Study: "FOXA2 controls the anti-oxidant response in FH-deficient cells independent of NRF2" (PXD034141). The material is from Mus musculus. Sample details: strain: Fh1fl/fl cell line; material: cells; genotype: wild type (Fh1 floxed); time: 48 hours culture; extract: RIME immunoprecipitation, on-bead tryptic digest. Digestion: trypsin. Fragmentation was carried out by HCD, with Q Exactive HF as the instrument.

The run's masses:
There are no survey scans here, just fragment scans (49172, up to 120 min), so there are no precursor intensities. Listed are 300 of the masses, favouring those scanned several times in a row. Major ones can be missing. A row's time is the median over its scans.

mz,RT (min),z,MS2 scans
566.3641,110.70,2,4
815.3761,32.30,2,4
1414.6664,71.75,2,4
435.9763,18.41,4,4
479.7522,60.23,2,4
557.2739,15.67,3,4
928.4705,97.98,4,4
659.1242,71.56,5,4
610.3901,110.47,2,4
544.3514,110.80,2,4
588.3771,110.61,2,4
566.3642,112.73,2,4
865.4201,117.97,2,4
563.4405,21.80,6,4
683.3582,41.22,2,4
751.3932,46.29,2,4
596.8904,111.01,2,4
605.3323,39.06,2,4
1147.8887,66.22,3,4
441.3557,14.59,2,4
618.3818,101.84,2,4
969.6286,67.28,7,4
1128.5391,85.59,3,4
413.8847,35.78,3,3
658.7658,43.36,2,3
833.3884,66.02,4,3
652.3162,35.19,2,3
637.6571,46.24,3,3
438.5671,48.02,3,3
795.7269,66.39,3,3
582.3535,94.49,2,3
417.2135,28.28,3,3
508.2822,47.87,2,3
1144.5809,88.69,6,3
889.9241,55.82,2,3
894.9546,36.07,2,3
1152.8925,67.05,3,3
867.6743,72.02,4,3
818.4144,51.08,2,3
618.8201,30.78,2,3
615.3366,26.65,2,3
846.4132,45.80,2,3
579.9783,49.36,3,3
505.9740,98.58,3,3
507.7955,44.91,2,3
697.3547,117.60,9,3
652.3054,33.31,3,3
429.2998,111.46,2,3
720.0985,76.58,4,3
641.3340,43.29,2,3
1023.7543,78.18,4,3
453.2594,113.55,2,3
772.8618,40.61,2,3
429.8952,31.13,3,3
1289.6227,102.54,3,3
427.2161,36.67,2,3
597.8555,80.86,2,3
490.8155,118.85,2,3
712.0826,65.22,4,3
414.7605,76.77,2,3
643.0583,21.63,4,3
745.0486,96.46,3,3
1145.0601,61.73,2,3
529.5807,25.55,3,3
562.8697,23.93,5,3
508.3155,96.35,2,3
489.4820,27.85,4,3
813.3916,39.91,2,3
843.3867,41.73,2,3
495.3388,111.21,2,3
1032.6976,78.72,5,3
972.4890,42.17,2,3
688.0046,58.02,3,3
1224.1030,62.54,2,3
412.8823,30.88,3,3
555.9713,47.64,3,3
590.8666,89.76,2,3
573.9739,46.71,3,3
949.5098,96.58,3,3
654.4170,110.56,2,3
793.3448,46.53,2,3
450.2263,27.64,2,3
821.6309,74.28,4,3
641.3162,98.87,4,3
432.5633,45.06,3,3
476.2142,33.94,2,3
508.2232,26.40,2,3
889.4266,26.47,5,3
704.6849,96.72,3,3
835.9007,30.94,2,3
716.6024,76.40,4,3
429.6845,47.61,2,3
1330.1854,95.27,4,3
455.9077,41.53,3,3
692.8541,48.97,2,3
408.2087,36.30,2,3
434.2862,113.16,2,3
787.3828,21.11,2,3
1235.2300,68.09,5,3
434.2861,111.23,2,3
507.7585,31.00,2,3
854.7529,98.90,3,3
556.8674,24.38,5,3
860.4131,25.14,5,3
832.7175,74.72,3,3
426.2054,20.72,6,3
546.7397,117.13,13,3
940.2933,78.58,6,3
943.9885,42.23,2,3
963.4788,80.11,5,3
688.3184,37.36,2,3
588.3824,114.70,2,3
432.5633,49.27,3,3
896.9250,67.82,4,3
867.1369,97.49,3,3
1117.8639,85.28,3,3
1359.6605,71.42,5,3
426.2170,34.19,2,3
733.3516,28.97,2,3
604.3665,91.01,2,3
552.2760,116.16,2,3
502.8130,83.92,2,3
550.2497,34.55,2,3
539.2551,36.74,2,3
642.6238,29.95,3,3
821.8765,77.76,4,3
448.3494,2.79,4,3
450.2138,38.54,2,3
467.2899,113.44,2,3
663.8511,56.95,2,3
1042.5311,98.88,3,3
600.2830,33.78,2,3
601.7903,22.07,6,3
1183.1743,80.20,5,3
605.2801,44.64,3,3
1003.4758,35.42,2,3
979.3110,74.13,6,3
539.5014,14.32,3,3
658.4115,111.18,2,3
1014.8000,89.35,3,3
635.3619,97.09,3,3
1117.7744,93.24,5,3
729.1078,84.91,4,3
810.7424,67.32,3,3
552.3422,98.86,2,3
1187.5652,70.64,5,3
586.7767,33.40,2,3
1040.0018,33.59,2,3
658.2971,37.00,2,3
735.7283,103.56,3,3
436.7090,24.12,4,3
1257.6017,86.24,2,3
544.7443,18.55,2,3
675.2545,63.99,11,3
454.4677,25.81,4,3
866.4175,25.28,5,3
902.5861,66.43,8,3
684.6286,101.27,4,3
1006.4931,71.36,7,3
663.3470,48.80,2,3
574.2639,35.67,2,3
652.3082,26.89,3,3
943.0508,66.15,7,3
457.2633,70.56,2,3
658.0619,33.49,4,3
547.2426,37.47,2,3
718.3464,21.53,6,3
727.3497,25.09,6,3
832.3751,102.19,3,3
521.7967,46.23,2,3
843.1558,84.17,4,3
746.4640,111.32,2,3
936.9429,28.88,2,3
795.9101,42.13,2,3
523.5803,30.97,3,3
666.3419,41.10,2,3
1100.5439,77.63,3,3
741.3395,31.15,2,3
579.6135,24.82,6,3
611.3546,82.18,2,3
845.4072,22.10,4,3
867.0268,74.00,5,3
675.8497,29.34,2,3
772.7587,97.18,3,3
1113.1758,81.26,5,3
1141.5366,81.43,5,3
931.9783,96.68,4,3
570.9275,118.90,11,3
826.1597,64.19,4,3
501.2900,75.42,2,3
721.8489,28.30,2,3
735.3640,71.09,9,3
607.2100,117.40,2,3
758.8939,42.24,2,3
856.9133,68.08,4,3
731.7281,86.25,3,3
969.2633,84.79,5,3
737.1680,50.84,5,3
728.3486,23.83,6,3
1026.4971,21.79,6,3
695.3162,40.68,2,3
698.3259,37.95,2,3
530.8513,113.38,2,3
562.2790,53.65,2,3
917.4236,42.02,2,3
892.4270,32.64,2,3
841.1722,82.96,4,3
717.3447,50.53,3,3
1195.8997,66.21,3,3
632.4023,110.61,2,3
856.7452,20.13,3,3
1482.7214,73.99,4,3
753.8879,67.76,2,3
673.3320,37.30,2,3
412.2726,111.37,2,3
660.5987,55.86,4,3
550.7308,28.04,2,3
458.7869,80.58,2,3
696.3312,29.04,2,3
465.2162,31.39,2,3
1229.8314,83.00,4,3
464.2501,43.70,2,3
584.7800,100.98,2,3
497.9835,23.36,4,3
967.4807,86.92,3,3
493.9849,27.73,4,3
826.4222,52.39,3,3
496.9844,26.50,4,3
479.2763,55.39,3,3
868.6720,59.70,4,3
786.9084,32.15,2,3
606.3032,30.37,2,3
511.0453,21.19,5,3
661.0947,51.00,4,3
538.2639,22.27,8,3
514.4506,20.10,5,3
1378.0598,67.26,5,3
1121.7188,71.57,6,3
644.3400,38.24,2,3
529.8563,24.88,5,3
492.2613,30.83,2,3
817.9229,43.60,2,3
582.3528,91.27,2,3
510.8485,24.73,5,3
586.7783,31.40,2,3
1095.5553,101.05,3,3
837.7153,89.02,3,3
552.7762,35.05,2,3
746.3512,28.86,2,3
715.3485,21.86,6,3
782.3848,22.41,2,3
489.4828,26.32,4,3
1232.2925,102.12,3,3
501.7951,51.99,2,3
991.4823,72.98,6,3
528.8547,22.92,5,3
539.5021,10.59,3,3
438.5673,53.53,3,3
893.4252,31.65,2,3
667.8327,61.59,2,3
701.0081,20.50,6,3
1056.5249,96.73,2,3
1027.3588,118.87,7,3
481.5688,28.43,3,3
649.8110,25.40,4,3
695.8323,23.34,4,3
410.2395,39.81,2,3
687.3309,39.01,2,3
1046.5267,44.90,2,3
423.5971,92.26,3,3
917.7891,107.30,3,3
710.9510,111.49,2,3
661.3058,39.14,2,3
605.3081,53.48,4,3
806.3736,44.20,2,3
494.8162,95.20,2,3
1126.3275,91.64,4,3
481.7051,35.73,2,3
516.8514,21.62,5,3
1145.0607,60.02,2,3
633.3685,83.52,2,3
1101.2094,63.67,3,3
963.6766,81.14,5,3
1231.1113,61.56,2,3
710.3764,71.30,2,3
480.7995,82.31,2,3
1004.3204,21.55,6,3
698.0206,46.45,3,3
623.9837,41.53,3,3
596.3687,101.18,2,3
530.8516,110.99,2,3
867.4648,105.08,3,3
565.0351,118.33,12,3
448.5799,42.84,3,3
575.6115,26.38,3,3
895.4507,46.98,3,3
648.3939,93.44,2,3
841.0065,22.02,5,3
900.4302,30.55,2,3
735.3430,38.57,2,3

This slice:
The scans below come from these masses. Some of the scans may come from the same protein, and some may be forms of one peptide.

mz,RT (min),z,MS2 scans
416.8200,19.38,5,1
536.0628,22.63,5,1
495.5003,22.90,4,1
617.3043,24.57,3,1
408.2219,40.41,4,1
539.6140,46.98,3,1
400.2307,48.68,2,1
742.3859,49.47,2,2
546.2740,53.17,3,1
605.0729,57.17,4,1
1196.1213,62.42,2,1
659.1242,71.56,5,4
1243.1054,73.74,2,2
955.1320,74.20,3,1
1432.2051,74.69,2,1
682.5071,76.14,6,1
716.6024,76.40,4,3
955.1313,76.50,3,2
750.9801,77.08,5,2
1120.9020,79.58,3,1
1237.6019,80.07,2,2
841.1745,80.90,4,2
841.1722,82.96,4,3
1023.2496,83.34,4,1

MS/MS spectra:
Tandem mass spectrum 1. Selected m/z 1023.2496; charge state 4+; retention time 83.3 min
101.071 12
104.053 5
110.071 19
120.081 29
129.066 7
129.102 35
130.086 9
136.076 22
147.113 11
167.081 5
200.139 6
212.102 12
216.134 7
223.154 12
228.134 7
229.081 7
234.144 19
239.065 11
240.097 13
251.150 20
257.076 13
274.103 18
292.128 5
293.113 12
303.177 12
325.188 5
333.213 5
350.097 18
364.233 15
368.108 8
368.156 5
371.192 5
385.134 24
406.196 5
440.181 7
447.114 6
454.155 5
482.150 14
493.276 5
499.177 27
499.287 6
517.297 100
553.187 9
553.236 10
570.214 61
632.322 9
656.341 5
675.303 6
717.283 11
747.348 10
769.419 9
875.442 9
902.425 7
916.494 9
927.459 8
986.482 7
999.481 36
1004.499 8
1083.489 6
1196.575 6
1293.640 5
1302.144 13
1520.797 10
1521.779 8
Top hit: EQQNAFYEILHLPNLTEEQRN(deam)GFIQSLKDDPSVSK via the M+1 peak (65%); else EQQN(deam)AFYEILHLPNLTEEQRN(deam)GFIQSLKDDPSVSK (5%); else EQQNAFYEILHLPN(deam)LTEEQRN(deam)GFIQSLKDDPSVSK (5%)
Fragment assignments for the leading candidate: imm(Q) = 101.071, imm(H) = 110.071, imm(F) = 120.081, y1-H2O = 129.102, y1-NH3 = 130.086, imm(Y) = 136.076, y1 = 147.113, y2-H2O = 216.134, y2 = 234.144, b2-H2O = 240.097, int(LPN) = 325.188, y3 = 333.213, int(ILH) = 364.233, b3-H2O = 368.156, int(PSVS) = 371.192, int(YEI) = 406.196, int(FYE) = 440.181, int(EILH) = 493.276, y5-H2O = 499.287, y5 = 517.297, b5-H2O = 553.236, y6 = 632.322, y7 = 747.348, y8 = 875.442, y23-NH3^2 = 1293.640, y23^2 = 1302.144, y14 = 1520.797

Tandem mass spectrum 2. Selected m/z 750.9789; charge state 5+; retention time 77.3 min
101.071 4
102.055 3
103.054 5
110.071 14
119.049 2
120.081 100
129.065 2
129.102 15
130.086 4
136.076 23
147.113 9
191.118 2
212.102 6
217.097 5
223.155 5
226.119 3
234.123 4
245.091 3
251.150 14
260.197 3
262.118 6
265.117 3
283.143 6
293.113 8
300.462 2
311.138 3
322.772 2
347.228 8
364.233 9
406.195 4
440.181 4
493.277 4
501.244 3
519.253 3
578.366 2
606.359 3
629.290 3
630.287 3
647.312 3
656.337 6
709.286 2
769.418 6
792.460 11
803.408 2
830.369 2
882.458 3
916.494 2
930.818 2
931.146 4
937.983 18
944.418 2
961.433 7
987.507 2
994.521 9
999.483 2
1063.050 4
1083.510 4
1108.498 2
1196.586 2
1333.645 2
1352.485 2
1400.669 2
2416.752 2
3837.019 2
Top hit: FNKEQQN(deam)AFYEILHLPNLTEEQRN(deam)GFIQSLK (45%); else FNKEQQ(deam)NAFYEILHLPNLTEEQRN(deam)GFIQSLK (30%)
The fragments leave the site open.
Fragment assignments for the leading candidate: imm(Q) = 101.071, imm(E) = 102.055, imm(H) = 110.071, imm(F) = 120.081, y1-H2O = 129.102, y1-NH3 = 130.086, imm(Y) = 136.076, y1 = 147.113, int(PN) = 212.102, int(LH-CO) = 223.155, a2 = 234.123, b2-NH3 = 245.091, int(LH) = 251.150, y2 = 260.197, b2 = 262.118, int(YE-CO) = 265.117, int(FY-CO) = 283.143, int(YE) = 293.113, int(FY) = 311.138, y3 = 347.228, int(ILH) = 364.233, int(YEI) = 406.195, int(FYE) = 440.181, int(EILH) = 493.277, b4-H2O = 501.244, b4 = 519.253, b5-NH3 = 630.287, b5 = 647.312, y7 = 792.460, y23^3 = 930.818, y23^3 13C = 931.146, y16^2 = 937.983, b8-NH3 = 944.418, b8 = 961.433, y17^2 = 994.521, y18^2 = 1063.050, b9 = 1108.498

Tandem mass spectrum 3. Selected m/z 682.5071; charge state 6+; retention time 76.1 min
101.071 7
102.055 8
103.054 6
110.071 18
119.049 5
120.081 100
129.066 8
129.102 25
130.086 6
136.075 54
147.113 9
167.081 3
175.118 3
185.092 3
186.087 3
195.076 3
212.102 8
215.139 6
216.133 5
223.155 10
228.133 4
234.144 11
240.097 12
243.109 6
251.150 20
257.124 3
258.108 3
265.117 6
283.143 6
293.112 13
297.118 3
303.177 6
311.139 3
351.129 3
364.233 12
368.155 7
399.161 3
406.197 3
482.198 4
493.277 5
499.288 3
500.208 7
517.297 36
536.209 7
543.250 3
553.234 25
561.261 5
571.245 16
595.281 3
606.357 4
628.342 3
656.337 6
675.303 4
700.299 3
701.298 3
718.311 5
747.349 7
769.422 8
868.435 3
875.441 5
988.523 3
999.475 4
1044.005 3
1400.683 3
Top hit: EQQNAFYEILHLPN(deam)LTEEQRN(deam)GFIQSLKDDPSVSK (30%); else EQQNAFYEILHLPN(deam)LTEEQRNGFIQSLKDDPSVSK via the M+1 peak (20%); else EQQNAFYEILHLPNLTEEQ(deam)RN(deam)GFIQSLKDDPSVSK (10%); else EQQNAFYEILHLPNLTEEQRN(deam)GFIQ(deam)SLKDDPSVSK (10%)
Fragment assignments for the leading candidate: imm(Q) = 101.071, a1 = 102.055, imm(H) = 110.071, imm(F) = 120.081, y1-H2O = 129.102, y1-NH3 = 130.086, imm(Y) = 136.075, y1 = 147.113, int(PS-H2O) = 167.081, int(PS) = 185.092, int(NA) = 186.087, int(LT) = 215.139, y2-H2O = 216.133, int(LH-CO) = 223.155, y2 = 234.144, b2-H2O = 240.097, int(QN) = 243.109, int(LH) = 251.150, int(QQ) = 257.124, b2 = 258.108, int(YE-CO) = 265.117, int(FY-CO) = 283.143, int(YE) = 293.112, int(FY) = 311.139, int(ILH) = 364.233, b3-H2O = 368.155, int(YEI) = 406.197, b4-H2O = 482.198, int(EILH) = 493.277, y5-H2O = 499.288, b4 = 500.208, y5 = 517.297, a5 = 543.250, b5-H2O = 553.234, b5 = 571.245, b6-H2O = 700.299, b6 = 718.311, y7 = 747.349, y8 = 875.441, y9 = 988.523

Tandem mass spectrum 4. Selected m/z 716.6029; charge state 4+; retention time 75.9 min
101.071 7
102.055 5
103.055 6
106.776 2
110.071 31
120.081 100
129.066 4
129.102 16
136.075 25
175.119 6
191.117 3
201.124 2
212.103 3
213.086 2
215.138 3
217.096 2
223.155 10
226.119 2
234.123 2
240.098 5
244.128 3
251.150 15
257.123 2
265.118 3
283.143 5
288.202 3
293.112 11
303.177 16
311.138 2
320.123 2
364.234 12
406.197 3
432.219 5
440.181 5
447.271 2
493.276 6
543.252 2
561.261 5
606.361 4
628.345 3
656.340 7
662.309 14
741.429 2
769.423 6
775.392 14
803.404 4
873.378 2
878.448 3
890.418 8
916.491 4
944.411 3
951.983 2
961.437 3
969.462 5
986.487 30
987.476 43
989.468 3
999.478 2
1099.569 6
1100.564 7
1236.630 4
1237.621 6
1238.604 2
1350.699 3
Top hit: FN(deam)KEQQNAFYEILHLPN(deam)LTEEQR (50%); else FNKEQ(deam)QNAFYEILHLPN(deam)LTEEQR (15%); else FNKEQQN(deam)AFYEILHLPN(deam)LTEEQR (15%); else FNKEQQ(deam)NAFYEILHLPN(deam)LTEEQR (15%)
The fragments leave the site open.
Fragment assignments for the leading candidate: imm(Q) = 101.071, imm(E) = 102.055, imm(H) = 110.071, imm(F) = 120.081, imm(Y) = 136.075, y1 = 175.119, int(PN(deam)) = 213.086, int(LT) = 215.138, int(LH-CO) = 223.155, int(N(deam)K) = 244.128, int(LH) = 251.150, int(QQ) = 257.123, int(YE-CO) = 265.118, int(FY-CO) = 283.143, int(YE) = 293.112, y2 = 303.177, int(FY) = 311.138, int(ILH) = 364.234, int(YEI) = 406.197, y3 = 432.219, int(FYE) = 440.181, int(EILH) = 493.276, y4-H2O = 543.252, y4 = 561.261, y5 = 662.309, y6 = 775.392, b7-NH3 = 873.378, y14^2 = 878.448, b8-NH3 = 944.411, y15^2 = 951.983, b8 = 961.437, y8-H2O = 969.462, y8 = 987.476, y9 = 1100.564, y10 = 1237.621, y11 = 1350.699

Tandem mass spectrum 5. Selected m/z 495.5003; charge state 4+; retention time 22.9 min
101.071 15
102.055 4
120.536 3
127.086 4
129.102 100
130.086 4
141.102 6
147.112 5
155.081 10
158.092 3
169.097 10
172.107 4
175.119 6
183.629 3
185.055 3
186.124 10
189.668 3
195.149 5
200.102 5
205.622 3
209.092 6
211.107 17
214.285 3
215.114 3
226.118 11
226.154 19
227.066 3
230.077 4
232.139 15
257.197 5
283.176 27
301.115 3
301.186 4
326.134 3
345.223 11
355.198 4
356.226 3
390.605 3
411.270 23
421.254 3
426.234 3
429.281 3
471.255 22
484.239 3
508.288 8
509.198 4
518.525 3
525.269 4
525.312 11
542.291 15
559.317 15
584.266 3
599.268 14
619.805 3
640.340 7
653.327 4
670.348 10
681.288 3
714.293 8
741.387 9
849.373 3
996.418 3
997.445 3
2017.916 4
Top hit: KLNDAQAPKEEDN(-nh3)NKPGK (40%); else KLNDAQAPKEEDNN(-nh3)KPGK (35%)
The fragments leave the site open.
Fragment assignments for the leading candidate: imm(Q) = 101.071, imm(E) = 102.055, y1-H2O = 129.102, y1-NH3 = 130.086, y1 = 147.112, y2-H2O = 186.124, y3-H2O = 283.176, y3 = 301.186, b3 = 356.226, y4-H2O = 411.270, y4 = 429.281, b4 = 471.255, b5-NH3 = 525.269, b5 = 542.291, y11^2 = 619.805, y6 = 640.340, b6-NH3 = 653.327, b6 = 670.348, b7 = 741.387, y9-NH3 = 996.418

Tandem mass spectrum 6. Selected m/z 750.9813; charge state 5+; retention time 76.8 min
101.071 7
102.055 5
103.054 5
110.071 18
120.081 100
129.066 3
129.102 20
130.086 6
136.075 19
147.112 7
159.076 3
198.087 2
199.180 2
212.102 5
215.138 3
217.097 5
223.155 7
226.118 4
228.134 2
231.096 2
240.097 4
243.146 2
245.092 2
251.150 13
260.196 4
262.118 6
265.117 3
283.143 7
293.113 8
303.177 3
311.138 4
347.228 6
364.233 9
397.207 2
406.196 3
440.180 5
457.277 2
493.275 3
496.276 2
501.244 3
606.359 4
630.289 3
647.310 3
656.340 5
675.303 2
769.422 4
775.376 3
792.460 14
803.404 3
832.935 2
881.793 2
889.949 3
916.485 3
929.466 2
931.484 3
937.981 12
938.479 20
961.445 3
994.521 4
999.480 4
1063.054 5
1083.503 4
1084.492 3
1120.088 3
Top hit: FNKEQQNAFYEILHLPNLTEEQRN(deam)GFIQSLK via the M+1 peak (50%); else FNKEQQN(deam)AFYEILHLPNLTEEQRN(deam)GFIQSLK (25%)
Fragment assignments for the leading candidate: imm(Q) = 101.071, imm(E) = 102.055, imm(H) = 110.071, imm(F) = 120.081, y1-H2O = 129.102, y1-NH3 = 130.086, imm(Y) = 136.075, y1 = 147.112, int(PN) = 212.102, int(LT) = 215.138, int(LH-CO) = 223.155, int(NL) = 228.134, int(TE) = 231.096, int(NK) = 243.146, b2-NH3 = 245.092, int(LH) = 251.150, y2 = 260.196, b2 = 262.118, int(YE-CO) = 265.117, int(FY-CO) = 283.143, int(YE) = 293.113, int(FY) = 311.138, y3 = 347.228, int(ILH) = 364.233, int(YEI) = 406.196, int(FYE) = 440.180, y4-H2O = 457.277, int(EILH) = 493.275, b4-H2O = 501.244, b5-NH3 = 630.289, b5 = 647.310, b6 = 775.376, y7 = 792.460, y22^3 = 881.793, b15-H2O^2 = 929.466, y16^2 = 937.981, b15^2 = 938.479, y17^2 = 994.521, y18^2 = 1063.054

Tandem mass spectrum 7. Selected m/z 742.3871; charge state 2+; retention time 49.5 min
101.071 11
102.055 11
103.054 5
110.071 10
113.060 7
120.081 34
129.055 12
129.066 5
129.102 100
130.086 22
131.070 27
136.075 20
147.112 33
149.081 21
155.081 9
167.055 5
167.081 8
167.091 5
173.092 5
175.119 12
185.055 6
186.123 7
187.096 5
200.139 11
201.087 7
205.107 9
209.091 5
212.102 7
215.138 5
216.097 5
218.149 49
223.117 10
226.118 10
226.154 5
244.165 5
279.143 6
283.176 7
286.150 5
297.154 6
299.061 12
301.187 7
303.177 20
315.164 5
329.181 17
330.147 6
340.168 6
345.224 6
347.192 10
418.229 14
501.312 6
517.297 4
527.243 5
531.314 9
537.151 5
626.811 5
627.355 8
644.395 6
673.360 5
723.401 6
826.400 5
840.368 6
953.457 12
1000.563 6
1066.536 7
Top hit: DDPS(-h2o)VSKEILAEAK (30%); else DDPSVS(-h2o)KEILAEAK (30%); else DDPSVSKE(-h2o)ILAEAK (20%)
The fragments leave the site open.
Fragment assignments for the leading candidate: imm(E) = 102.055, y1-H2O = 129.102, y1-NH3 = 130.086, y1 = 147.112, y2-H2O = 200.139, y2 = 218.149, y3-H2O = 329.181, y3 = 347.192, y4 = 418.229, y5 = 531.314, y12^2 = 627.355, y6 = 644.395, b8 = 840.368, b9 = 953.457, b10 = 1066.536

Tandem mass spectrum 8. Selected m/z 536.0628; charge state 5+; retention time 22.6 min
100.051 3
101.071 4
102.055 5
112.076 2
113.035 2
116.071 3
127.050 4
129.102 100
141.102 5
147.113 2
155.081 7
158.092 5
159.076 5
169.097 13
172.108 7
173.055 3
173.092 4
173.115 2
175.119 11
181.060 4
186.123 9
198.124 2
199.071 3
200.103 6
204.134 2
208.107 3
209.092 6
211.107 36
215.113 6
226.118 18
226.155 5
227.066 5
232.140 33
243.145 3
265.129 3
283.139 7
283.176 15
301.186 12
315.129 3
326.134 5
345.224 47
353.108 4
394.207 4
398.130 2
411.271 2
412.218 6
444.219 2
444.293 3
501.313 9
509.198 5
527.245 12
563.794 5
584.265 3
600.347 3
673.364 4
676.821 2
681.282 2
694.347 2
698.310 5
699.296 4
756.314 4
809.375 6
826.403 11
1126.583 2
Top hit: LN(-nh3)DAQAPKEEDNNKPGKEDGNKPGK (40%)
Fragment assignments: imm(Q) = 101.071, imm(E) = 102.055, y1-H2O = 129.102, y1 = 147.113, y2-H2O = 186.123, y2 = 204.134, b2 = 211.107, y3-H2O = 283.176, y3 = 301.186, b3 = 326.134, y4-H2O = 411.271, y11^2 = 563.794, y6 = 600.347, y19^3 = 694.347, y8-H2O = 826.403, y11 = 1126.583

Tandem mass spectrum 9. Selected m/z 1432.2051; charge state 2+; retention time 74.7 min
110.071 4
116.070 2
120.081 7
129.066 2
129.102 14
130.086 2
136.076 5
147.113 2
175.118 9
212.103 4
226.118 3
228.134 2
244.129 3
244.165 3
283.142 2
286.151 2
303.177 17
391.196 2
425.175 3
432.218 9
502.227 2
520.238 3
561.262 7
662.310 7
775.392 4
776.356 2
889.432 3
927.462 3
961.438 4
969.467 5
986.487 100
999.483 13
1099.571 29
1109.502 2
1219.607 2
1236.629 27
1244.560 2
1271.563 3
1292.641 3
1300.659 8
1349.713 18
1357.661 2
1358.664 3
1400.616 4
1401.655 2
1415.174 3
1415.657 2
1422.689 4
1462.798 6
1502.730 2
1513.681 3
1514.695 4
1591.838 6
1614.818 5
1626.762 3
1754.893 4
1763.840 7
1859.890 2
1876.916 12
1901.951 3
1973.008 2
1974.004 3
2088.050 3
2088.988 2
Top hit: FN(deam)KEQQNAFYEILHLPNLTEEQR via the M+1 peak (90%)
Fragment assignments: imm(H) = 110.071, imm(F) = 120.081, imm(Y) = 136.076, y1 = 175.118, int(PN) = 212.103, int(NL) = 228.134, int(N(deam)K) = 244.129, y2-NH3 = 286.151, y2 = 303.177, b3 = 391.196, y3 = 432.218, b4-H2O = 502.227, b4 = 520.238, y4 = 561.262, y5 = 662.310, y6 = 775.392, b6 = 776.356, y7 = 889.432, b8 = 961.438, y8-NH3 = 969.467, y8 = 986.487, y9 = 1099.571, y10-NH3 = 1219.607, y10 = 1236.629, b10 = 1271.563, y21^2 = 1300.659, y11 = 1349.713, b11 = 1400.616, p-H2O^2 = 1422.689, y12 = 1462.798, b12 = 1513.681, b12 13C = 1514.695, y13 = 1591.838, b13 = 1626.762, y14 = 1754.893, b14 = 1763.840, b15-NH3 = 1859.890, b15 = 1876.916, y16 = 1973.008, y16 13C = 1974.004

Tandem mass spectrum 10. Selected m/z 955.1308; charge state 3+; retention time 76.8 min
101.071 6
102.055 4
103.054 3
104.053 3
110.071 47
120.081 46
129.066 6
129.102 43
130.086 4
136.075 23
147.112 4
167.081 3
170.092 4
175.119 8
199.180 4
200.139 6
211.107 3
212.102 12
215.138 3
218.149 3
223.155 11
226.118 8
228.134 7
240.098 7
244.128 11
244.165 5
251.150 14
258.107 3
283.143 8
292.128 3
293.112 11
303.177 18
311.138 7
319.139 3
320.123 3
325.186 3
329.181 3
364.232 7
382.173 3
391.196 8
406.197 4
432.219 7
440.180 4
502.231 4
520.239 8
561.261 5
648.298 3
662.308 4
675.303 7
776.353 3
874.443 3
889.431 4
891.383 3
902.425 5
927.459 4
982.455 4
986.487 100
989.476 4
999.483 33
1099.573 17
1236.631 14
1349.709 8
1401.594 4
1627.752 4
Top hit: FN(deam)KEQQN(deam)AFYEILHLPNLTEEQR (95%)
Fragment assignments: imm(Q) = 101.071, imm(E) = 102.055, imm(H) = 110.071, imm(F) = 120.081, imm(Y) = 136.075, y1 = 175.119, int(NL-CO) = 200.139, int(PN) = 212.102, int(LT) = 215.138, int(LH-CO) = 223.155, int(NL) = 228.134, int(EQ-H2O) = 240.098, int(N(deam)K) = 244.128, int(LH) = 251.150, int(EQ) = 258.107, int(FY-CO) = 283.143, int(YE) = 293.112, y2 = 303.177, int(FY) = 311.138, int(LPN) = 325.186, int(NLT) = 329.181, int(ILH) = 364.232, int(AFY) = 382.173, b3 = 391.196, int(YEI) = 406.197, y3 = 432.219, int(FYE) = 440.180, b4-H2O = 502.231, b4 = 520.239, y4 = 561.261, b5 = 648.298, y5 = 662.308, b6 = 776.353, y7 = 889.431, b7 = 891.383, y8 = 986.487, y9 = 1099.573, y10 = 1236.631, y11 = 1349.709, b11 = 1401.594, b13 = 1627.752

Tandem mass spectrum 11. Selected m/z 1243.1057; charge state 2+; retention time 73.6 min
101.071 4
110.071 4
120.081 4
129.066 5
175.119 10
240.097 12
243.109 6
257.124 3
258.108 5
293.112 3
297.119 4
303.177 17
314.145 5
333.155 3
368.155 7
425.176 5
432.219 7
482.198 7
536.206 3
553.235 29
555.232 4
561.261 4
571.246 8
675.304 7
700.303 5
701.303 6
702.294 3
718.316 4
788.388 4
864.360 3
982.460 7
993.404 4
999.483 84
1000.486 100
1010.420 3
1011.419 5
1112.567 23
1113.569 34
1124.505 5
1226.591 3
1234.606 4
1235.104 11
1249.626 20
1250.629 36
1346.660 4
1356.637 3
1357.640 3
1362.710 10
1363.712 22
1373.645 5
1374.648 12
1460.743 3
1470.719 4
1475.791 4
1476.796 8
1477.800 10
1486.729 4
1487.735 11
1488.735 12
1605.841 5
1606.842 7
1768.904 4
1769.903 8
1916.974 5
Top hit: EQQNAFYEILHLPNLNEEQR (99%)
Fragment assignments: imm(Q) = 101.071, imm(H) = 110.071, imm(F) = 120.081, y1 = 175.119, b2-H2O = 240.097, int(QN) = 243.109, int(QQ) = 257.124, b2 = 258.108, int(YE) = 293.112, y2 = 303.177, int(QNA) = 314.145, int(NAF) = 333.155, b3-H2O = 368.155, y3 = 432.219, b4-H2O = 482.198, b5-H2O = 553.235, y4 = 561.261, b5 = 571.246, y5 = 675.304, b6-H2O = 700.303, b6 = 718.316, y6 = 788.388, y8-NH3 = 982.460, y8 = 999.483, y8 13C = 1000.486, b8 = 1010.420, y9 = 1112.567, y10 = 1249.626, y11 = 1362.710, b11 = 1373.645, y12 = 1475.791, b12 = 1486.729

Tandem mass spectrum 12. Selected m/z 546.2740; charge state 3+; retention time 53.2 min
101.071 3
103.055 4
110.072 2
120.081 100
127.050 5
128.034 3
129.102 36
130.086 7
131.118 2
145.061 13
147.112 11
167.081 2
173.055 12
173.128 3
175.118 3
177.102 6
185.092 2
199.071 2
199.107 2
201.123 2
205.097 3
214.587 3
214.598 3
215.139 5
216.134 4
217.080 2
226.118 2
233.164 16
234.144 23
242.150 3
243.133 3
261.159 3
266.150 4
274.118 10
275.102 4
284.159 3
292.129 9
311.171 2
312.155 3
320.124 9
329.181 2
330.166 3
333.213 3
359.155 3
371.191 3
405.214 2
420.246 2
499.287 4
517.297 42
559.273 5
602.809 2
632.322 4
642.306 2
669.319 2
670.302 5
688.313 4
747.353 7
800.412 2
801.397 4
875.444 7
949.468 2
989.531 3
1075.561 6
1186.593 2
Top hit: N(deam)GFIQ(deam)SLKDDPSVSK (90%); else N(deam)GFIQSLKDDPSVSK via the M+1 peak (10%)
Either deamidation, or the instrument picked a heavier isotope.
Fragment assignments for the leading candidate: imm(F) = 120.081, y1-H2O = 129.102, y1-NH3 = 130.086, a2 = 145.061, y1 = 147.112, int(PS-H2O) = 167.081, b2 = 173.055, int(SL-CO) = 173.128, int(GF-CO) = 177.102, int(PS) = 185.092, int(Q(deam)S-H2O) = 199.071, int(SL) = 201.123, int(GF) = 205.097, int(IQ(deam)-CO) = 215.139, y2-H2O = 216.134, int(Q(deam)S) = 217.080, int(FI-CO) = 233.164, y2 = 234.144, int(IQ(deam)) = 243.133, int(FI) = 261.159, int(PSV-H2O) = 266.150, int(PSV) = 284.159, a3 = 292.129, int(IQ(deam)S-H2O) = 312.155, b3 = 320.124, int(IQ(deam)S) = 330.166, y3 = 333.213, int(KDD) = 359.155, int(PSVS) = 371.191, y4 = 420.246, y5-H2O = 499.287, y5 = 517.297, y11^2 = 602.809, y6 = 632.322, y7 = 747.353, y8 = 875.444, y10 = 1075.561, y11-H2O = 1186.593

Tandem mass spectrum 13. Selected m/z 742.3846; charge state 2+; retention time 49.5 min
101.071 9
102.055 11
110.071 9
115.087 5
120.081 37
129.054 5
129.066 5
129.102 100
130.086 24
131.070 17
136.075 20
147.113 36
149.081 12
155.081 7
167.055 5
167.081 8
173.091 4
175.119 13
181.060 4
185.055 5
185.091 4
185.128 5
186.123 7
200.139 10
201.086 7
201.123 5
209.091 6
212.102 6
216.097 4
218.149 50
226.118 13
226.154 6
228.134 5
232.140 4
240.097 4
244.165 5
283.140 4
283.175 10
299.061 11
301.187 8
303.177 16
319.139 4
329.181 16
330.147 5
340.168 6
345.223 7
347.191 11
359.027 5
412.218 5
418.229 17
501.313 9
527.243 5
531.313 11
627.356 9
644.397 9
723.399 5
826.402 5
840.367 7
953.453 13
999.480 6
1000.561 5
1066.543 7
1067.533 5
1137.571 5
Top hit: DDPS(-h2o)VSKEILAEAK (30%); else DDPSVS(-h2o)KEILAEAK (30%); else DDPSVSKE(-h2o)ILAEAK (20%)
The fragments leave the site open.
Fragment assignments for the leading candidate: imm(E) = 102.055, y1-H2O = 129.102, y1-NH3 = 130.086, y1 = 147.113, y2-H2O = 200.139, y2-NH3 = 201.123, y2 = 218.149, y3-H2O = 329.181, y3 = 347.191, y4 = 418.229, y5 = 531.313, y12^2 = 627.356, y6 = 644.397, b8 = 840.367, b9 = 953.453, b10 = 1066.543, b11 = 1137.571

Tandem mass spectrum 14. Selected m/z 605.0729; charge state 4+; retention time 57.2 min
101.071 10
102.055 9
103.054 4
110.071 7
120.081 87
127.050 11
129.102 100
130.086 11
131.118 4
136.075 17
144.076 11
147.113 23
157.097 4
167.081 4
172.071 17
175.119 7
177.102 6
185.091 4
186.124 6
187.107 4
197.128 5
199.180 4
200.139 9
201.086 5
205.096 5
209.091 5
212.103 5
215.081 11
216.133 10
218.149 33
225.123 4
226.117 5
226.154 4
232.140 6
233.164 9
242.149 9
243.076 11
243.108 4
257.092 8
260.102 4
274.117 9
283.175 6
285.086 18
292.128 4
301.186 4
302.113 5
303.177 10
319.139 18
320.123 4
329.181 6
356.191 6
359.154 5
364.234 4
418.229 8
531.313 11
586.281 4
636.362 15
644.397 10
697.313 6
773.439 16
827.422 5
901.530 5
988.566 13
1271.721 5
Top hit: NGFIQSLK(fo)DDPSVSKEILAEAK (45%); else NGFIQS(fo)LKDDPSVSKEILAEAK (40%)
The fragments leave the site open.
Fragment assignments for the leading candidate: imm(Q) = 101.071, imm(E) = 102.055, imm(F) = 120.081, y1-H2O = 129.102, y1-NH3 = 130.086, a2 = 144.076, y1 = 147.113, int(PS-CO) = 157.097, int(PS-H2O) = 167.081, b2 = 172.071, int(GF-CO) = 177.102, int(PS) = 185.091, int(SV) = 187.107, y2-H2O = 200.139, int(AE) = 201.086, int(GF) = 205.096, int(SK) = 216.133, y2 = 218.149, int(IQ) = 242.149, y8^3 = 301.186, b3-NH3 = 302.113, b3 = 319.139, y3-H2O = 329.181, y4 = 418.229, y5 = 531.313, y12^2 = 636.362, y6 = 644.397, y7 = 773.439, y8 = 901.530, y9 = 988.566, y12 = 1271.721

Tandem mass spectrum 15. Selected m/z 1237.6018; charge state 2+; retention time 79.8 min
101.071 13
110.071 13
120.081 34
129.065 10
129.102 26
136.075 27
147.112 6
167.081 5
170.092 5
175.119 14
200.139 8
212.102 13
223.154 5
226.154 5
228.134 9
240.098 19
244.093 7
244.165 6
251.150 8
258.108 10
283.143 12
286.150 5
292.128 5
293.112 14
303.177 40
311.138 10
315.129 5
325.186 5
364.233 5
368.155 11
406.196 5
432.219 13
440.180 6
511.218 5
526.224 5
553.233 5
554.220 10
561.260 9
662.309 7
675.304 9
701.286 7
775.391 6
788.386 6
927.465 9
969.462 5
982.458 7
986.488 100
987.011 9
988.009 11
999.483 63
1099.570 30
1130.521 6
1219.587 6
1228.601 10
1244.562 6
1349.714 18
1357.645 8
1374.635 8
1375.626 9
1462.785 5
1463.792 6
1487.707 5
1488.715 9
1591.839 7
Top hit: EQQN(deam)AFYEILHLPNLTEEQR via the M+1 peak (90%)
Fragment assignments: imm(Q) = 101.071, imm(H) = 110.071, imm(F) = 120.081, imm(Y) = 136.075, y1 = 175.119, int(NL-CO) = 200.139, int(PN) = 212.102, int(LH-CO) = 223.154, int(NL) = 228.134, b2-H2O = 240.098, int(QN(deam)) = 244.093, int(LH) = 251.150, b2 = 258.108, int(FY-CO) = 283.143, y2-NH3 = 286.150, int(YE) = 293.112, y2 = 303.177, int(FY) = 311.138, int(QN(deam)A) = 315.129, int(LPN) = 325.186, int(ILH) = 364.233, b3-H2O = 368.155, int(YEI) = 406.196, y3 = 432.219, int(FYE) = 440.180, int(AFYE) = 511.218, b5-H2O = 554.220, y4 = 561.260, y5 = 662.309, b6-H2O = 701.286, y6 = 775.391, y8-NH3 = 969.462, y8 = 986.488, y16^2 = 987.011, y9 = 1099.570, y11 = 1349.714, b11 = 1374.635, y12 = 1462.785, y12 13C = 1463.792, b12 = 1487.707, b12 13C = 1488.715, y13 = 1591.839

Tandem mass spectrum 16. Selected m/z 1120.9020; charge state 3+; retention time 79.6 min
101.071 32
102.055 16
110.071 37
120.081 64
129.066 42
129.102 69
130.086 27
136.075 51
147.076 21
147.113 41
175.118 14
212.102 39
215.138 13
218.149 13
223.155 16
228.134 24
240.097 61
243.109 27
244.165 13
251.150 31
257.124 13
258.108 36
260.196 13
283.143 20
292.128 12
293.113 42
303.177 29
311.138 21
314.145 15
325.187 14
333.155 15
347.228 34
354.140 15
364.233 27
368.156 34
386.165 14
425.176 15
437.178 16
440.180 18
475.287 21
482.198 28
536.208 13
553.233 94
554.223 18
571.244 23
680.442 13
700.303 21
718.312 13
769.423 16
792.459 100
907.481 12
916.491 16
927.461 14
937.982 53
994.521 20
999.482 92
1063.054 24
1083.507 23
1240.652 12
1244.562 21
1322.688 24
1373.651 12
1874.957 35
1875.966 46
Top hit: EQQNAFYEILHLPNLTEEQRN(deam)GFIQSLK (95%)
Fragment assignments: imm(Q) = 101.071, a1 = 102.055, imm(H) = 110.071, imm(F) = 120.081, y1-H2O = 129.102, y1-NH3 = 130.086, imm(Y) = 136.075, y1 = 147.113, int(PN) = 212.102, int(LT) = 215.138, int(LH-CO) = 223.155, int(NL) = 228.134, b2-H2O = 240.097, int(QN) = 243.109, int(LH) = 251.150, int(QQ) = 257.124, b2 = 258.108, y2 = 260.196, int(FY-CO) = 283.143, int(YE) = 293.113, int(FY) = 311.138, int(QNA) = 314.145, int(LPN) = 325.187, int(NAF) = 333.155, y3 = 347.228, int(ILH) = 364.233, b3-H2O = 368.156, b3 = 386.165, int(FYE) = 440.180, y4 = 475.287, b4-H2O = 482.198, b5-H2O = 553.233, b5-NH3 = 554.223, b5 = 571.244, b6-H2O = 700.303, b6 = 718.312, y7 = 792.459, y8 = 907.481, y16^2 = 937.982, y17^2 = 994.521, y18^2 = 1063.054, y21^2 = 1240.652, b11 = 1373.651, y16 = 1874.957, y16 13C = 1875.966

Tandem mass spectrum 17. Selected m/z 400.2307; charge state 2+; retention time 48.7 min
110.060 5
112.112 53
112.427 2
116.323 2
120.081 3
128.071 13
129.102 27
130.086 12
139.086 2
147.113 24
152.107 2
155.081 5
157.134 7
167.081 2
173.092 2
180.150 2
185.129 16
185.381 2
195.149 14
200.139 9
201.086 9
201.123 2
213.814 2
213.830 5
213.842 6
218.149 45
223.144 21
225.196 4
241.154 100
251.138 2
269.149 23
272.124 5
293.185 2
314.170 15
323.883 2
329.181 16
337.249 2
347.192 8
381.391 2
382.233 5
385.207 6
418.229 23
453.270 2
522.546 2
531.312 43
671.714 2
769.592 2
Top hit: (+26)-EILAEAK (90%)
Fragment assignments: a1 = 128.071, y1-H2O = 129.102, y1-NH3 = 130.086, y1 = 147.113, int(LA-CO) = 157.134, int(AE-CO) = 173.092, int(LA) = 185.129, y2-H2O = 200.139, int(AE) = 201.086, y2-NH3 = 201.123, y2 = 218.149, a2 = 241.154, b2-H2O = 251.138, b2 = 269.149, int(AEA) = 272.124, int(LAE) = 314.170, y3-H2O = 329.181, y3 = 347.192, b3 = 382.233, int(LAEA) = 385.207, y4 = 418.229, b4 = 453.270, y5 = 531.312

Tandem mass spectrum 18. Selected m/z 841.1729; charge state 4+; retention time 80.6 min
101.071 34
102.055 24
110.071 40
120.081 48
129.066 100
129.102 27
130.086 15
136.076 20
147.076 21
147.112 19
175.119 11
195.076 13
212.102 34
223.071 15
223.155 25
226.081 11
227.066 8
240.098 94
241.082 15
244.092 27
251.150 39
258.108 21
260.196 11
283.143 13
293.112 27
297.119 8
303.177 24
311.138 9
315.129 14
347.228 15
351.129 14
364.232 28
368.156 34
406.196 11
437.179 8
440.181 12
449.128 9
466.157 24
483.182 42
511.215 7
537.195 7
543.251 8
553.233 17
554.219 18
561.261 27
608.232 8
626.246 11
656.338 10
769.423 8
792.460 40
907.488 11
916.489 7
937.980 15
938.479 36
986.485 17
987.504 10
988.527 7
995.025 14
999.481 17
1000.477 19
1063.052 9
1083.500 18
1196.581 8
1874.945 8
Top hit: EQQNAFYEILHLPNLTEEQRN(deam)GFIQSLK via the M+1 peak (50%); else EQQN(deam)AFYEILHLPNLTEEQRN(deam)GFIQSLK (30%); else EQQNAFYEILHLPN(deam)LTEEQRN(deam)GFIQSLK (5%)
Fragment assignments for the leading candidate: imm(Q) = 101.071, a1 = 102.055, imm(H) = 110.071, imm(F) = 120.081, y1-H2O = 129.102, y1-NH3 = 130.086, imm(Y) = 136.076, y1 = 147.112, b2-H2O = 240.098, b2-NH3 = 241.082, b2 = 258.108, y2 = 260.196, y3 = 347.228, int(ILH) = 364.232, b3-H2O = 368.156, int(YEI) = 406.196, int(FYE) = 440.181, b4-NH3 = 483.182, int(AFYE) = 511.215, int(EEQR) = 543.251, b5-H2O = 553.233, b5-NH3 = 554.219, y7 = 792.460, y8 = 907.488, y16^2 = 937.980, y16^2 13C = 938.479, y18^2 = 1063.052, y16 = 1874.945

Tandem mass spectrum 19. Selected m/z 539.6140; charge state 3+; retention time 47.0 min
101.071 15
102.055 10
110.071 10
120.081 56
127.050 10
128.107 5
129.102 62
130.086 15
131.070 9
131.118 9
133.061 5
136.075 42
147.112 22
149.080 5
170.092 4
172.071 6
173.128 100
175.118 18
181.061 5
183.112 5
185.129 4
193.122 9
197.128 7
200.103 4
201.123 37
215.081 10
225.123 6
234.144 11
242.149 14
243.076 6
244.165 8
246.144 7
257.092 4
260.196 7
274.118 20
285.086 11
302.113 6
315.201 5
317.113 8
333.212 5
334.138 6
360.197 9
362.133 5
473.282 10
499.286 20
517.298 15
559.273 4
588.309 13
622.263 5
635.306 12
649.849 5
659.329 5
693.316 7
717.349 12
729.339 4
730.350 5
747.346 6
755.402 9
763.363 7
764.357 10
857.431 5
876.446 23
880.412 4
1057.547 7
Top hit: no peptide assigned

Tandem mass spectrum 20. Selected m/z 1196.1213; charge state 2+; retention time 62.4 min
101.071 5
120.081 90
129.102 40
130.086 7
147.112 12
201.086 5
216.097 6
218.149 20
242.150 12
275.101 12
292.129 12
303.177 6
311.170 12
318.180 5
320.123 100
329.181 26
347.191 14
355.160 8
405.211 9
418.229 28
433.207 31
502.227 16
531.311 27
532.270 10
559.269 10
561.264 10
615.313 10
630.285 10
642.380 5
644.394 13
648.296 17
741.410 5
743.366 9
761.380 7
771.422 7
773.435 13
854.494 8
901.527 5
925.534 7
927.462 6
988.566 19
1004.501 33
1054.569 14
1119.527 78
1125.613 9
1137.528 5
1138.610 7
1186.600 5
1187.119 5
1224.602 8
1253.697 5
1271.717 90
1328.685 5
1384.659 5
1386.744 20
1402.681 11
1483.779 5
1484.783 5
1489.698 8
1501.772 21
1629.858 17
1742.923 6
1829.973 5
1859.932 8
Top hit: N(deam)GFIQSLKDDPSVSKEILAEAK via the M+1 peak (90%)
Fragment assignments: imm(Q) = 101.071, imm(F) = 120.081, y1-H2O = 129.102, y1-NH3 = 130.086, y1 = 147.112, int(AE) = 201.086, int(QS) = 216.097, y2 = 218.149, int(IQ) = 242.150, a3 = 292.129, int(GFI) = 318.180, b3 = 320.123, y3-H2O = 329.181, y3 = 347.191, a4 = 405.211, y4 = 418.229, b4 = 433.207, y5 = 531.311, b5 = 561.264, b6-H2O = 630.285, y6 = 644.394, b6 = 648.296, b7-H2O = 743.366, b7 = 761.380, y7 = 773.435, y8 = 901.527, y9 = 988.566, b9 = 1004.501, b10 = 1119.527, p-NH3^2 = 1187.119, y12-H2O = 1253.697, y12 = 1271.717, b13-H2O = 1384.659, y13 = 1386.744, b13 = 1402.681, b14 = 1489.698, y14 = 1501.772, y15 = 1629.858, y17 = 1829.973, b17 = 1859.932

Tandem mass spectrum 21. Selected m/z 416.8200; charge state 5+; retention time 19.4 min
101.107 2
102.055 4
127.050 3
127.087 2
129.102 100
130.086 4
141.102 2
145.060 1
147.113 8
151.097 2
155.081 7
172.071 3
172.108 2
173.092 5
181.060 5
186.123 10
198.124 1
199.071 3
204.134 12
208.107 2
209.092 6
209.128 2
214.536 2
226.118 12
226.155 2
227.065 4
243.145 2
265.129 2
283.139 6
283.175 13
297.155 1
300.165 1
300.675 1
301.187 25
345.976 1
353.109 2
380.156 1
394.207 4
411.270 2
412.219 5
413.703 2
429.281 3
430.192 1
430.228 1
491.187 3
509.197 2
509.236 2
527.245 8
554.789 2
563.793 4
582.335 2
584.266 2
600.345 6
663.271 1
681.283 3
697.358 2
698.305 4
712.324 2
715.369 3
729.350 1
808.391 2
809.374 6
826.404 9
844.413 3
Top hit: KPGKEDGNKPGKEDGNKPGK (99%)
Fragment assignments: a1 = 101.107, imm(E) = 102.055, y1-H2O = 129.102, y1-NH3 = 130.086, y1 = 147.113, y3^2 = 151.097, y2-H2O = 186.123, y2 = 204.134, b2-NH3 = 209.128, b2 = 226.155, b3 = 283.175, int(GNK) = 300.165, y6^2 = 300.675, y3 = 301.187, b4 = 411.270, int(PGKE) = 412.219, b8^2 = 413.703, y4 = 429.281, int(GKED) = 430.192, int(PGKED) = 527.245, b11^2 = 554.789, y11^2 = 563.793, int(PGKEDG) = 584.266, y6 = 600.345, y7-H2O = 697.358, y7 = 715.369, b8-H2O = 808.391, b8-NH3 = 809.374, b8 = 826.404, y8 = 844.413

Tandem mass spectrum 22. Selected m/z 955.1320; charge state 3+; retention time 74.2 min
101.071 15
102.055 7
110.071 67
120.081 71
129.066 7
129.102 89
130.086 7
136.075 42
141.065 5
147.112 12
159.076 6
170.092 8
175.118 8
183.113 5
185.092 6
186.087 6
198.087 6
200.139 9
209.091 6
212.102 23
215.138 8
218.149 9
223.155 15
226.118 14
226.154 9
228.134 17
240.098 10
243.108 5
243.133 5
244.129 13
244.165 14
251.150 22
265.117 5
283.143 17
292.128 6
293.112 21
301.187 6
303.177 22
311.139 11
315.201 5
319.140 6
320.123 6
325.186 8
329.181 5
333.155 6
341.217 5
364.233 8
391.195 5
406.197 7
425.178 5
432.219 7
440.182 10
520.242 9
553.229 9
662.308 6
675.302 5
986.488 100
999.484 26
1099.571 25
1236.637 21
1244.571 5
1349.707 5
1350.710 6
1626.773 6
Top hit: FN(deam)KEQQNAFYEILHLPNLTEEQR via the M+1 peak (50%); else FN(deam)KEQQN(deam)AFYEILHLPNLTEEQR (25%); else FN(deam)KEQQ(deam)NAFYEILHLPNLTEEQR (10%); else FN(deam)KEQ(deam)QNAFYEILHLPNLTEEQR (5%)
Fragment assignments for the leading candidate: imm(Q) = 101.071, imm(E) = 102.055, imm(H) = 110.071, imm(F) = 120.081, imm(Y) = 136.075, y1 = 175.118, int(NA) = 186.087, int(NL-CO) = 200.139, int(PN) = 212.102, int(LT) = 215.138, int(LH-CO) = 223.155, int(NL) = 228.134, int(QN) = 243.108, int(EI) = 243.133, int(N(deam)K) = 244.129, int(LH) = 251.150, int(YE-CO) = 265.117, int(FY-CO) = 283.143, int(YE) = 293.112, y2 = 303.177, int(FY) = 311.139, int(LPN) = 325.186, int(NLT) = 329.181, int(NAF) = 333.155, int(ILH) = 364.233, b3 = 391.195, int(YEI) = 406.197, y3 = 432.219, int(FYE) = 440.182, b4 = 520.242, y5 = 662.308, y8 = 986.488, y9 = 1099.571, y10 = 1236.637, y11 = 1349.707, y11 13C = 1350.710, b13 = 1626.773

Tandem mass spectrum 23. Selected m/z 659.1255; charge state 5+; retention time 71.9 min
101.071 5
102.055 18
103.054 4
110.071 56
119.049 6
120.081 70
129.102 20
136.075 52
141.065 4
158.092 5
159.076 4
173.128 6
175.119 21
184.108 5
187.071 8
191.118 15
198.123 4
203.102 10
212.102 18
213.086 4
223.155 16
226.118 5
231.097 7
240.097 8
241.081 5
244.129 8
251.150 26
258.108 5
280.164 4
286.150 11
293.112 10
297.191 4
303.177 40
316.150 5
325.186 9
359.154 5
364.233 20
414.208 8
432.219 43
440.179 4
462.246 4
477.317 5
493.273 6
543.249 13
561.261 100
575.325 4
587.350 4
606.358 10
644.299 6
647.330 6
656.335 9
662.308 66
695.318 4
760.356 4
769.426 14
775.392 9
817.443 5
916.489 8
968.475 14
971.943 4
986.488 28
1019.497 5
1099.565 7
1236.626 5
Top hit: ADN(deam)KFNKEQQNAFYEILHLPNLTEEQR via the M+1 peak (35%); else ADN(deam)KFNKEQQN(deam)AFYEILHLPNLTEEQR (10%); else ADNKFN(deam)KEQQN(deam)AFYEILHLPNLTEEQR (10%); else ADN(deam)KFN(deam)KEQQNAFYEILHLPNLTEEQR (5%)
Fragment assignments for the leading candidate: imm(Q) = 101.071, imm(E) = 102.055, imm(H) = 110.071, imm(F) = 120.081, imm(Y) = 136.075, y1-NH3 = 158.092, a2 = 159.076, y1 = 175.119, int(PN-CO) = 184.108, b2 = 187.071, int(TE-CO) = 203.102, int(PN) = 212.102, int(TE-H2O) = 213.086, int(LH-CO) = 223.155, int(TE) = 231.097, int(EQ-H2O) = 240.097, int(N(deam)K) = 244.129, int(LH) = 251.150, int(EQ) = 258.108, y2-NH3 = 286.150, int(YE) = 293.112, y2 = 303.177, int(LPN) = 325.186, int(DN(deam)K) = 359.154, int(ILH) = 364.233, y3-H2O = 414.208, y3 = 432.219, int(FYE) = 440.179, int(HLPN) = 462.246, int(ILHL) = 477.317, int(EILH) = 493.273, y4-H2O = 543.249, y4 = 561.261, y5-H2O = 644.299, y5 = 662.308, b12^2 = 695.318, y6 = 775.392, y8-H2O = 968.475, y8 = 986.488, y9 = 1099.565, y10 = 1236.626

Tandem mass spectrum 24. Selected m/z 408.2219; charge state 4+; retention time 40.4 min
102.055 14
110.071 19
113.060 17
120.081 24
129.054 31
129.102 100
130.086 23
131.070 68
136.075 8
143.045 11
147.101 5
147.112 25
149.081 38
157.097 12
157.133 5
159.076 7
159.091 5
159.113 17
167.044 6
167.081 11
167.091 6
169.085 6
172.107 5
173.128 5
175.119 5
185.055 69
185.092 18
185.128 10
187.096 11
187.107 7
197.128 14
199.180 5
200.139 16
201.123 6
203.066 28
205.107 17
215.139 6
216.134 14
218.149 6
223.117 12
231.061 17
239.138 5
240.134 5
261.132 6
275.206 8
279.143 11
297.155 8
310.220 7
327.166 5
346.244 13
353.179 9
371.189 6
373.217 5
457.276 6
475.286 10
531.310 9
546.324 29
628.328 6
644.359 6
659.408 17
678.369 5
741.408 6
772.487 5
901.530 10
Top hit: DDPSVSKEILAEAKK (99%)
Fragment assignments: imm(E) = 102.055, y1-H2O = 129.102, y1-NH3 = 130.086, y1 = 147.112, a2 = 203.066, b2 = 231.061, y2 = 275.206, y3 = 346.244, int(PSVS) = 371.189, y4-H2O = 457.276, y4 = 475.286, y5 = 546.324, int(PSVSKE) = 628.328, y6 = 659.408, y7 = 772.487, y8 = 901.530

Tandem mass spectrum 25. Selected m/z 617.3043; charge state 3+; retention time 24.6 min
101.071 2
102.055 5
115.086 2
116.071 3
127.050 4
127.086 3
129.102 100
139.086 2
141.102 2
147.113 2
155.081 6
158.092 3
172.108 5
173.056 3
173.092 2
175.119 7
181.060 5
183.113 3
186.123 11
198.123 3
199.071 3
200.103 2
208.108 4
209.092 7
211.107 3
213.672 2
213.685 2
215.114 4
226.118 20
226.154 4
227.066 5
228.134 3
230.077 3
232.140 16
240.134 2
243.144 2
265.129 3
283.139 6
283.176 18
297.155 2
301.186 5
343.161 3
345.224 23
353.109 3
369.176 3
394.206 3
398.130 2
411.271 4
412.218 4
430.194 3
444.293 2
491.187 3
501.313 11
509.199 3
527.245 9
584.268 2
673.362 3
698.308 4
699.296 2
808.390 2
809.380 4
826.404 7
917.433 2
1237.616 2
Top hit: unknown

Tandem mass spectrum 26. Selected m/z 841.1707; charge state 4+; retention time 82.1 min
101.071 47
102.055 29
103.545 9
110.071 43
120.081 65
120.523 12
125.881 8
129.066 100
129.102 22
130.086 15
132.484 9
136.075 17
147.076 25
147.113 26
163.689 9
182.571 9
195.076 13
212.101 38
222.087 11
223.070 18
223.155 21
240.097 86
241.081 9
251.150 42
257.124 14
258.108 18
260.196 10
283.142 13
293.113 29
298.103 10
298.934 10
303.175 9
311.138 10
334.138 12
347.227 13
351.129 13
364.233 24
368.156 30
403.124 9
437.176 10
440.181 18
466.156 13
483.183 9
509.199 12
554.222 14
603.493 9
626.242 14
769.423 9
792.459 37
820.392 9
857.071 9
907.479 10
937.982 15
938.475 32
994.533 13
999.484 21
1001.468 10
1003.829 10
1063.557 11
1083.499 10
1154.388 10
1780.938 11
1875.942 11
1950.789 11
Relative to scan 16, the neutral mass is about 0.97 Da heavier. Shared peaks include that scan's b2, y1, y2, y3, y7, y8, y16^2 and y17^2.
Top hit: EQQN(deam)AFYEILHLPNLTEEQRN(deam)GFIQSLK (60%); else EQQNAFYEILHLPN(deam)LTEEQRN(deam)GFIQSLK (15%)
The fragments leave the site open.
Fragment assignments for the leading candidate: imm(Q) = 101.071, a1 = 102.055, imm(H) = 110.071, imm(F) = 120.081, y1-H2O = 129.102, y1-NH3 = 130.086, imm(Y) = 136.075, y1 = 147.113, b2-H2O = 240.097, b2-NH3 = 241.081, b2 = 258.108, y2 = 260.196, int(N(deam)AF) = 334.138, y3 = 347.227, int(ILH) = 364.233, b3-H2O = 368.156, int(FYE) = 440.181, b4-H2O = 483.183, b5-H2O = 554.222, y7 = 792.459, y8 = 907.479, y16^2 = 937.982, y17^2 = 994.533

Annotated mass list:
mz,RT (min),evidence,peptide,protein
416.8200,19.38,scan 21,KPGKEDGNKPGKEDGNKPGK,"spa of Staphylococcus aureus, a contaminant"
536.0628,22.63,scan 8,LN(-nh3)DAQAPKEEDNNKPGKEDGNKPGK (only a guess),"spa of Staphylococcus aureus, a contaminant, if the peptide is right"
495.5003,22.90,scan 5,KLNDAQAPKEEDN(-nh3)NKPGK (only a guess),"spa of Staphylococcus aureus, a contaminant, if the peptide is right"
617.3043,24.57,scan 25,not assigned,-
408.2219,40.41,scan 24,DDPSVSKEILAEAKK,"spa of Staphylococcus aureus, a contaminant"
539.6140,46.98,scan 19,not assigned,-
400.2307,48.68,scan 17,(+26)-EILAEAK,"spa of Staphylococcus aureus (or a close relative), a contaminant"
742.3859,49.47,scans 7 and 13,DDPS(-h2o)VSKEILAEAK (only a guess),"spa of Staphylococcus aureus, a contaminant, if the peptide is right"
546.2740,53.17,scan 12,N(deam)GFIQ(deam)SLKDDPSVSK,"spa of Staphylococcus aureus, a contaminant"
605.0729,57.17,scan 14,NGFIQSLK(fo)DDPSVSKEILAEAK (site uncertain),"spa of Staphylococcus aureus, a contaminant"
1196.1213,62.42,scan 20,N(deam)GFIQSLKDDPSVSKEILAEAK via the M+1 peak,"spa of Staphylococcus aureus, a contaminant"
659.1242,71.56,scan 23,ADN(deam)KFNKEQQNAFYEILHLPNLTEEQR via the M+1 peak (only a guess),"spa of Staphylococcus aureus, a contaminant, if the peptide is right"
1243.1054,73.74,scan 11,EQQNAFYEILHLPNLNEEQR,"spa of Staphylococcus aureus, a contaminant"
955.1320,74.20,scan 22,FN(deam)KEQQNAFYEILHLPNLTEEQR via the M+1 peak (modification uncertain),"spa of Staphylococcus aureus, a contaminant"
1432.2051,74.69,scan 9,FN(deam)KEQQNAFYEILHLPNLTEEQR via the M+1 peak,"spa of Staphylococcus aureus, a contaminant"
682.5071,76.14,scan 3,EQQNAFYEILHLPN(deam)LTEEQRN(deam)GFIQSLKDDPSVSK (only a guess),"spa of Staphylococcus aureus, a contaminant, if the peptide is right"
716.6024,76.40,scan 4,FN(deam)KEQQNAFYEILHLPN(deam)LTEEQR (site uncertain),"spa of Staphylococcus aureus, a contaminant"
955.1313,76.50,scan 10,FN(deam)KEQQN(deam)AFYEILHLPNLTEEQR,"spa of Staphylococcus aureus, a contaminant"
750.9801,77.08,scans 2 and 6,FNKEQQNAFYEILHLPNLTEEQRN(deam)GFIQSLK via the M+1 peak (uncertain),"spa of Staphylococcus aureus, a contaminant, if the peptide is right"
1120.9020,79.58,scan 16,EQQNAFYEILHLPNLTEEQRN(deam)GFIQSLK,"spa of Staphylococcus aureus, a contaminant"
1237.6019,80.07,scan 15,EQQN(deam)AFYEILHLPNLTEEQR via the M+1 peak,"spa of Staphylococcus aureus, a contaminant"
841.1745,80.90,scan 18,EQQNAFYEILHLPNLTEEQRN(deam)GFIQSLK via the M+1 peak (modification uncertain),"spa of Staphylococcus aureus, a contaminant"
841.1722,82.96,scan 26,EQQN(deam)AFYEILHLPNLTEEQRN(deam)GFIQSLK (uncertain),"spa of Staphylococcus aureus, a contaminant, if the peptide is right"
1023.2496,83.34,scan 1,EQQNAFYEILHLPNLTEEQRN(deam)GFIQSLKDDPSVSK via the M+1 peak (uncertain),"spa of Staphylococcus aureus, a contaminant, if the peptide is right"

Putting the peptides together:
- Scans 4, 9, 10, 11, 12, 14, 15, 16, 17, 18, 20, 21, 22 and 24: 9 peptides of Immunoglobulin G-binding protein A (spa, P38507, Staphylococcus aureus), a common contaminant. These scans cover residues 219-238, 274-319 and 333-352 of its 508 residues. 1 of the peptides could also come from a close relative. Scans 1, 2, 3, 5, 6, 7, 8, 13, 23 and 26 may belong here too.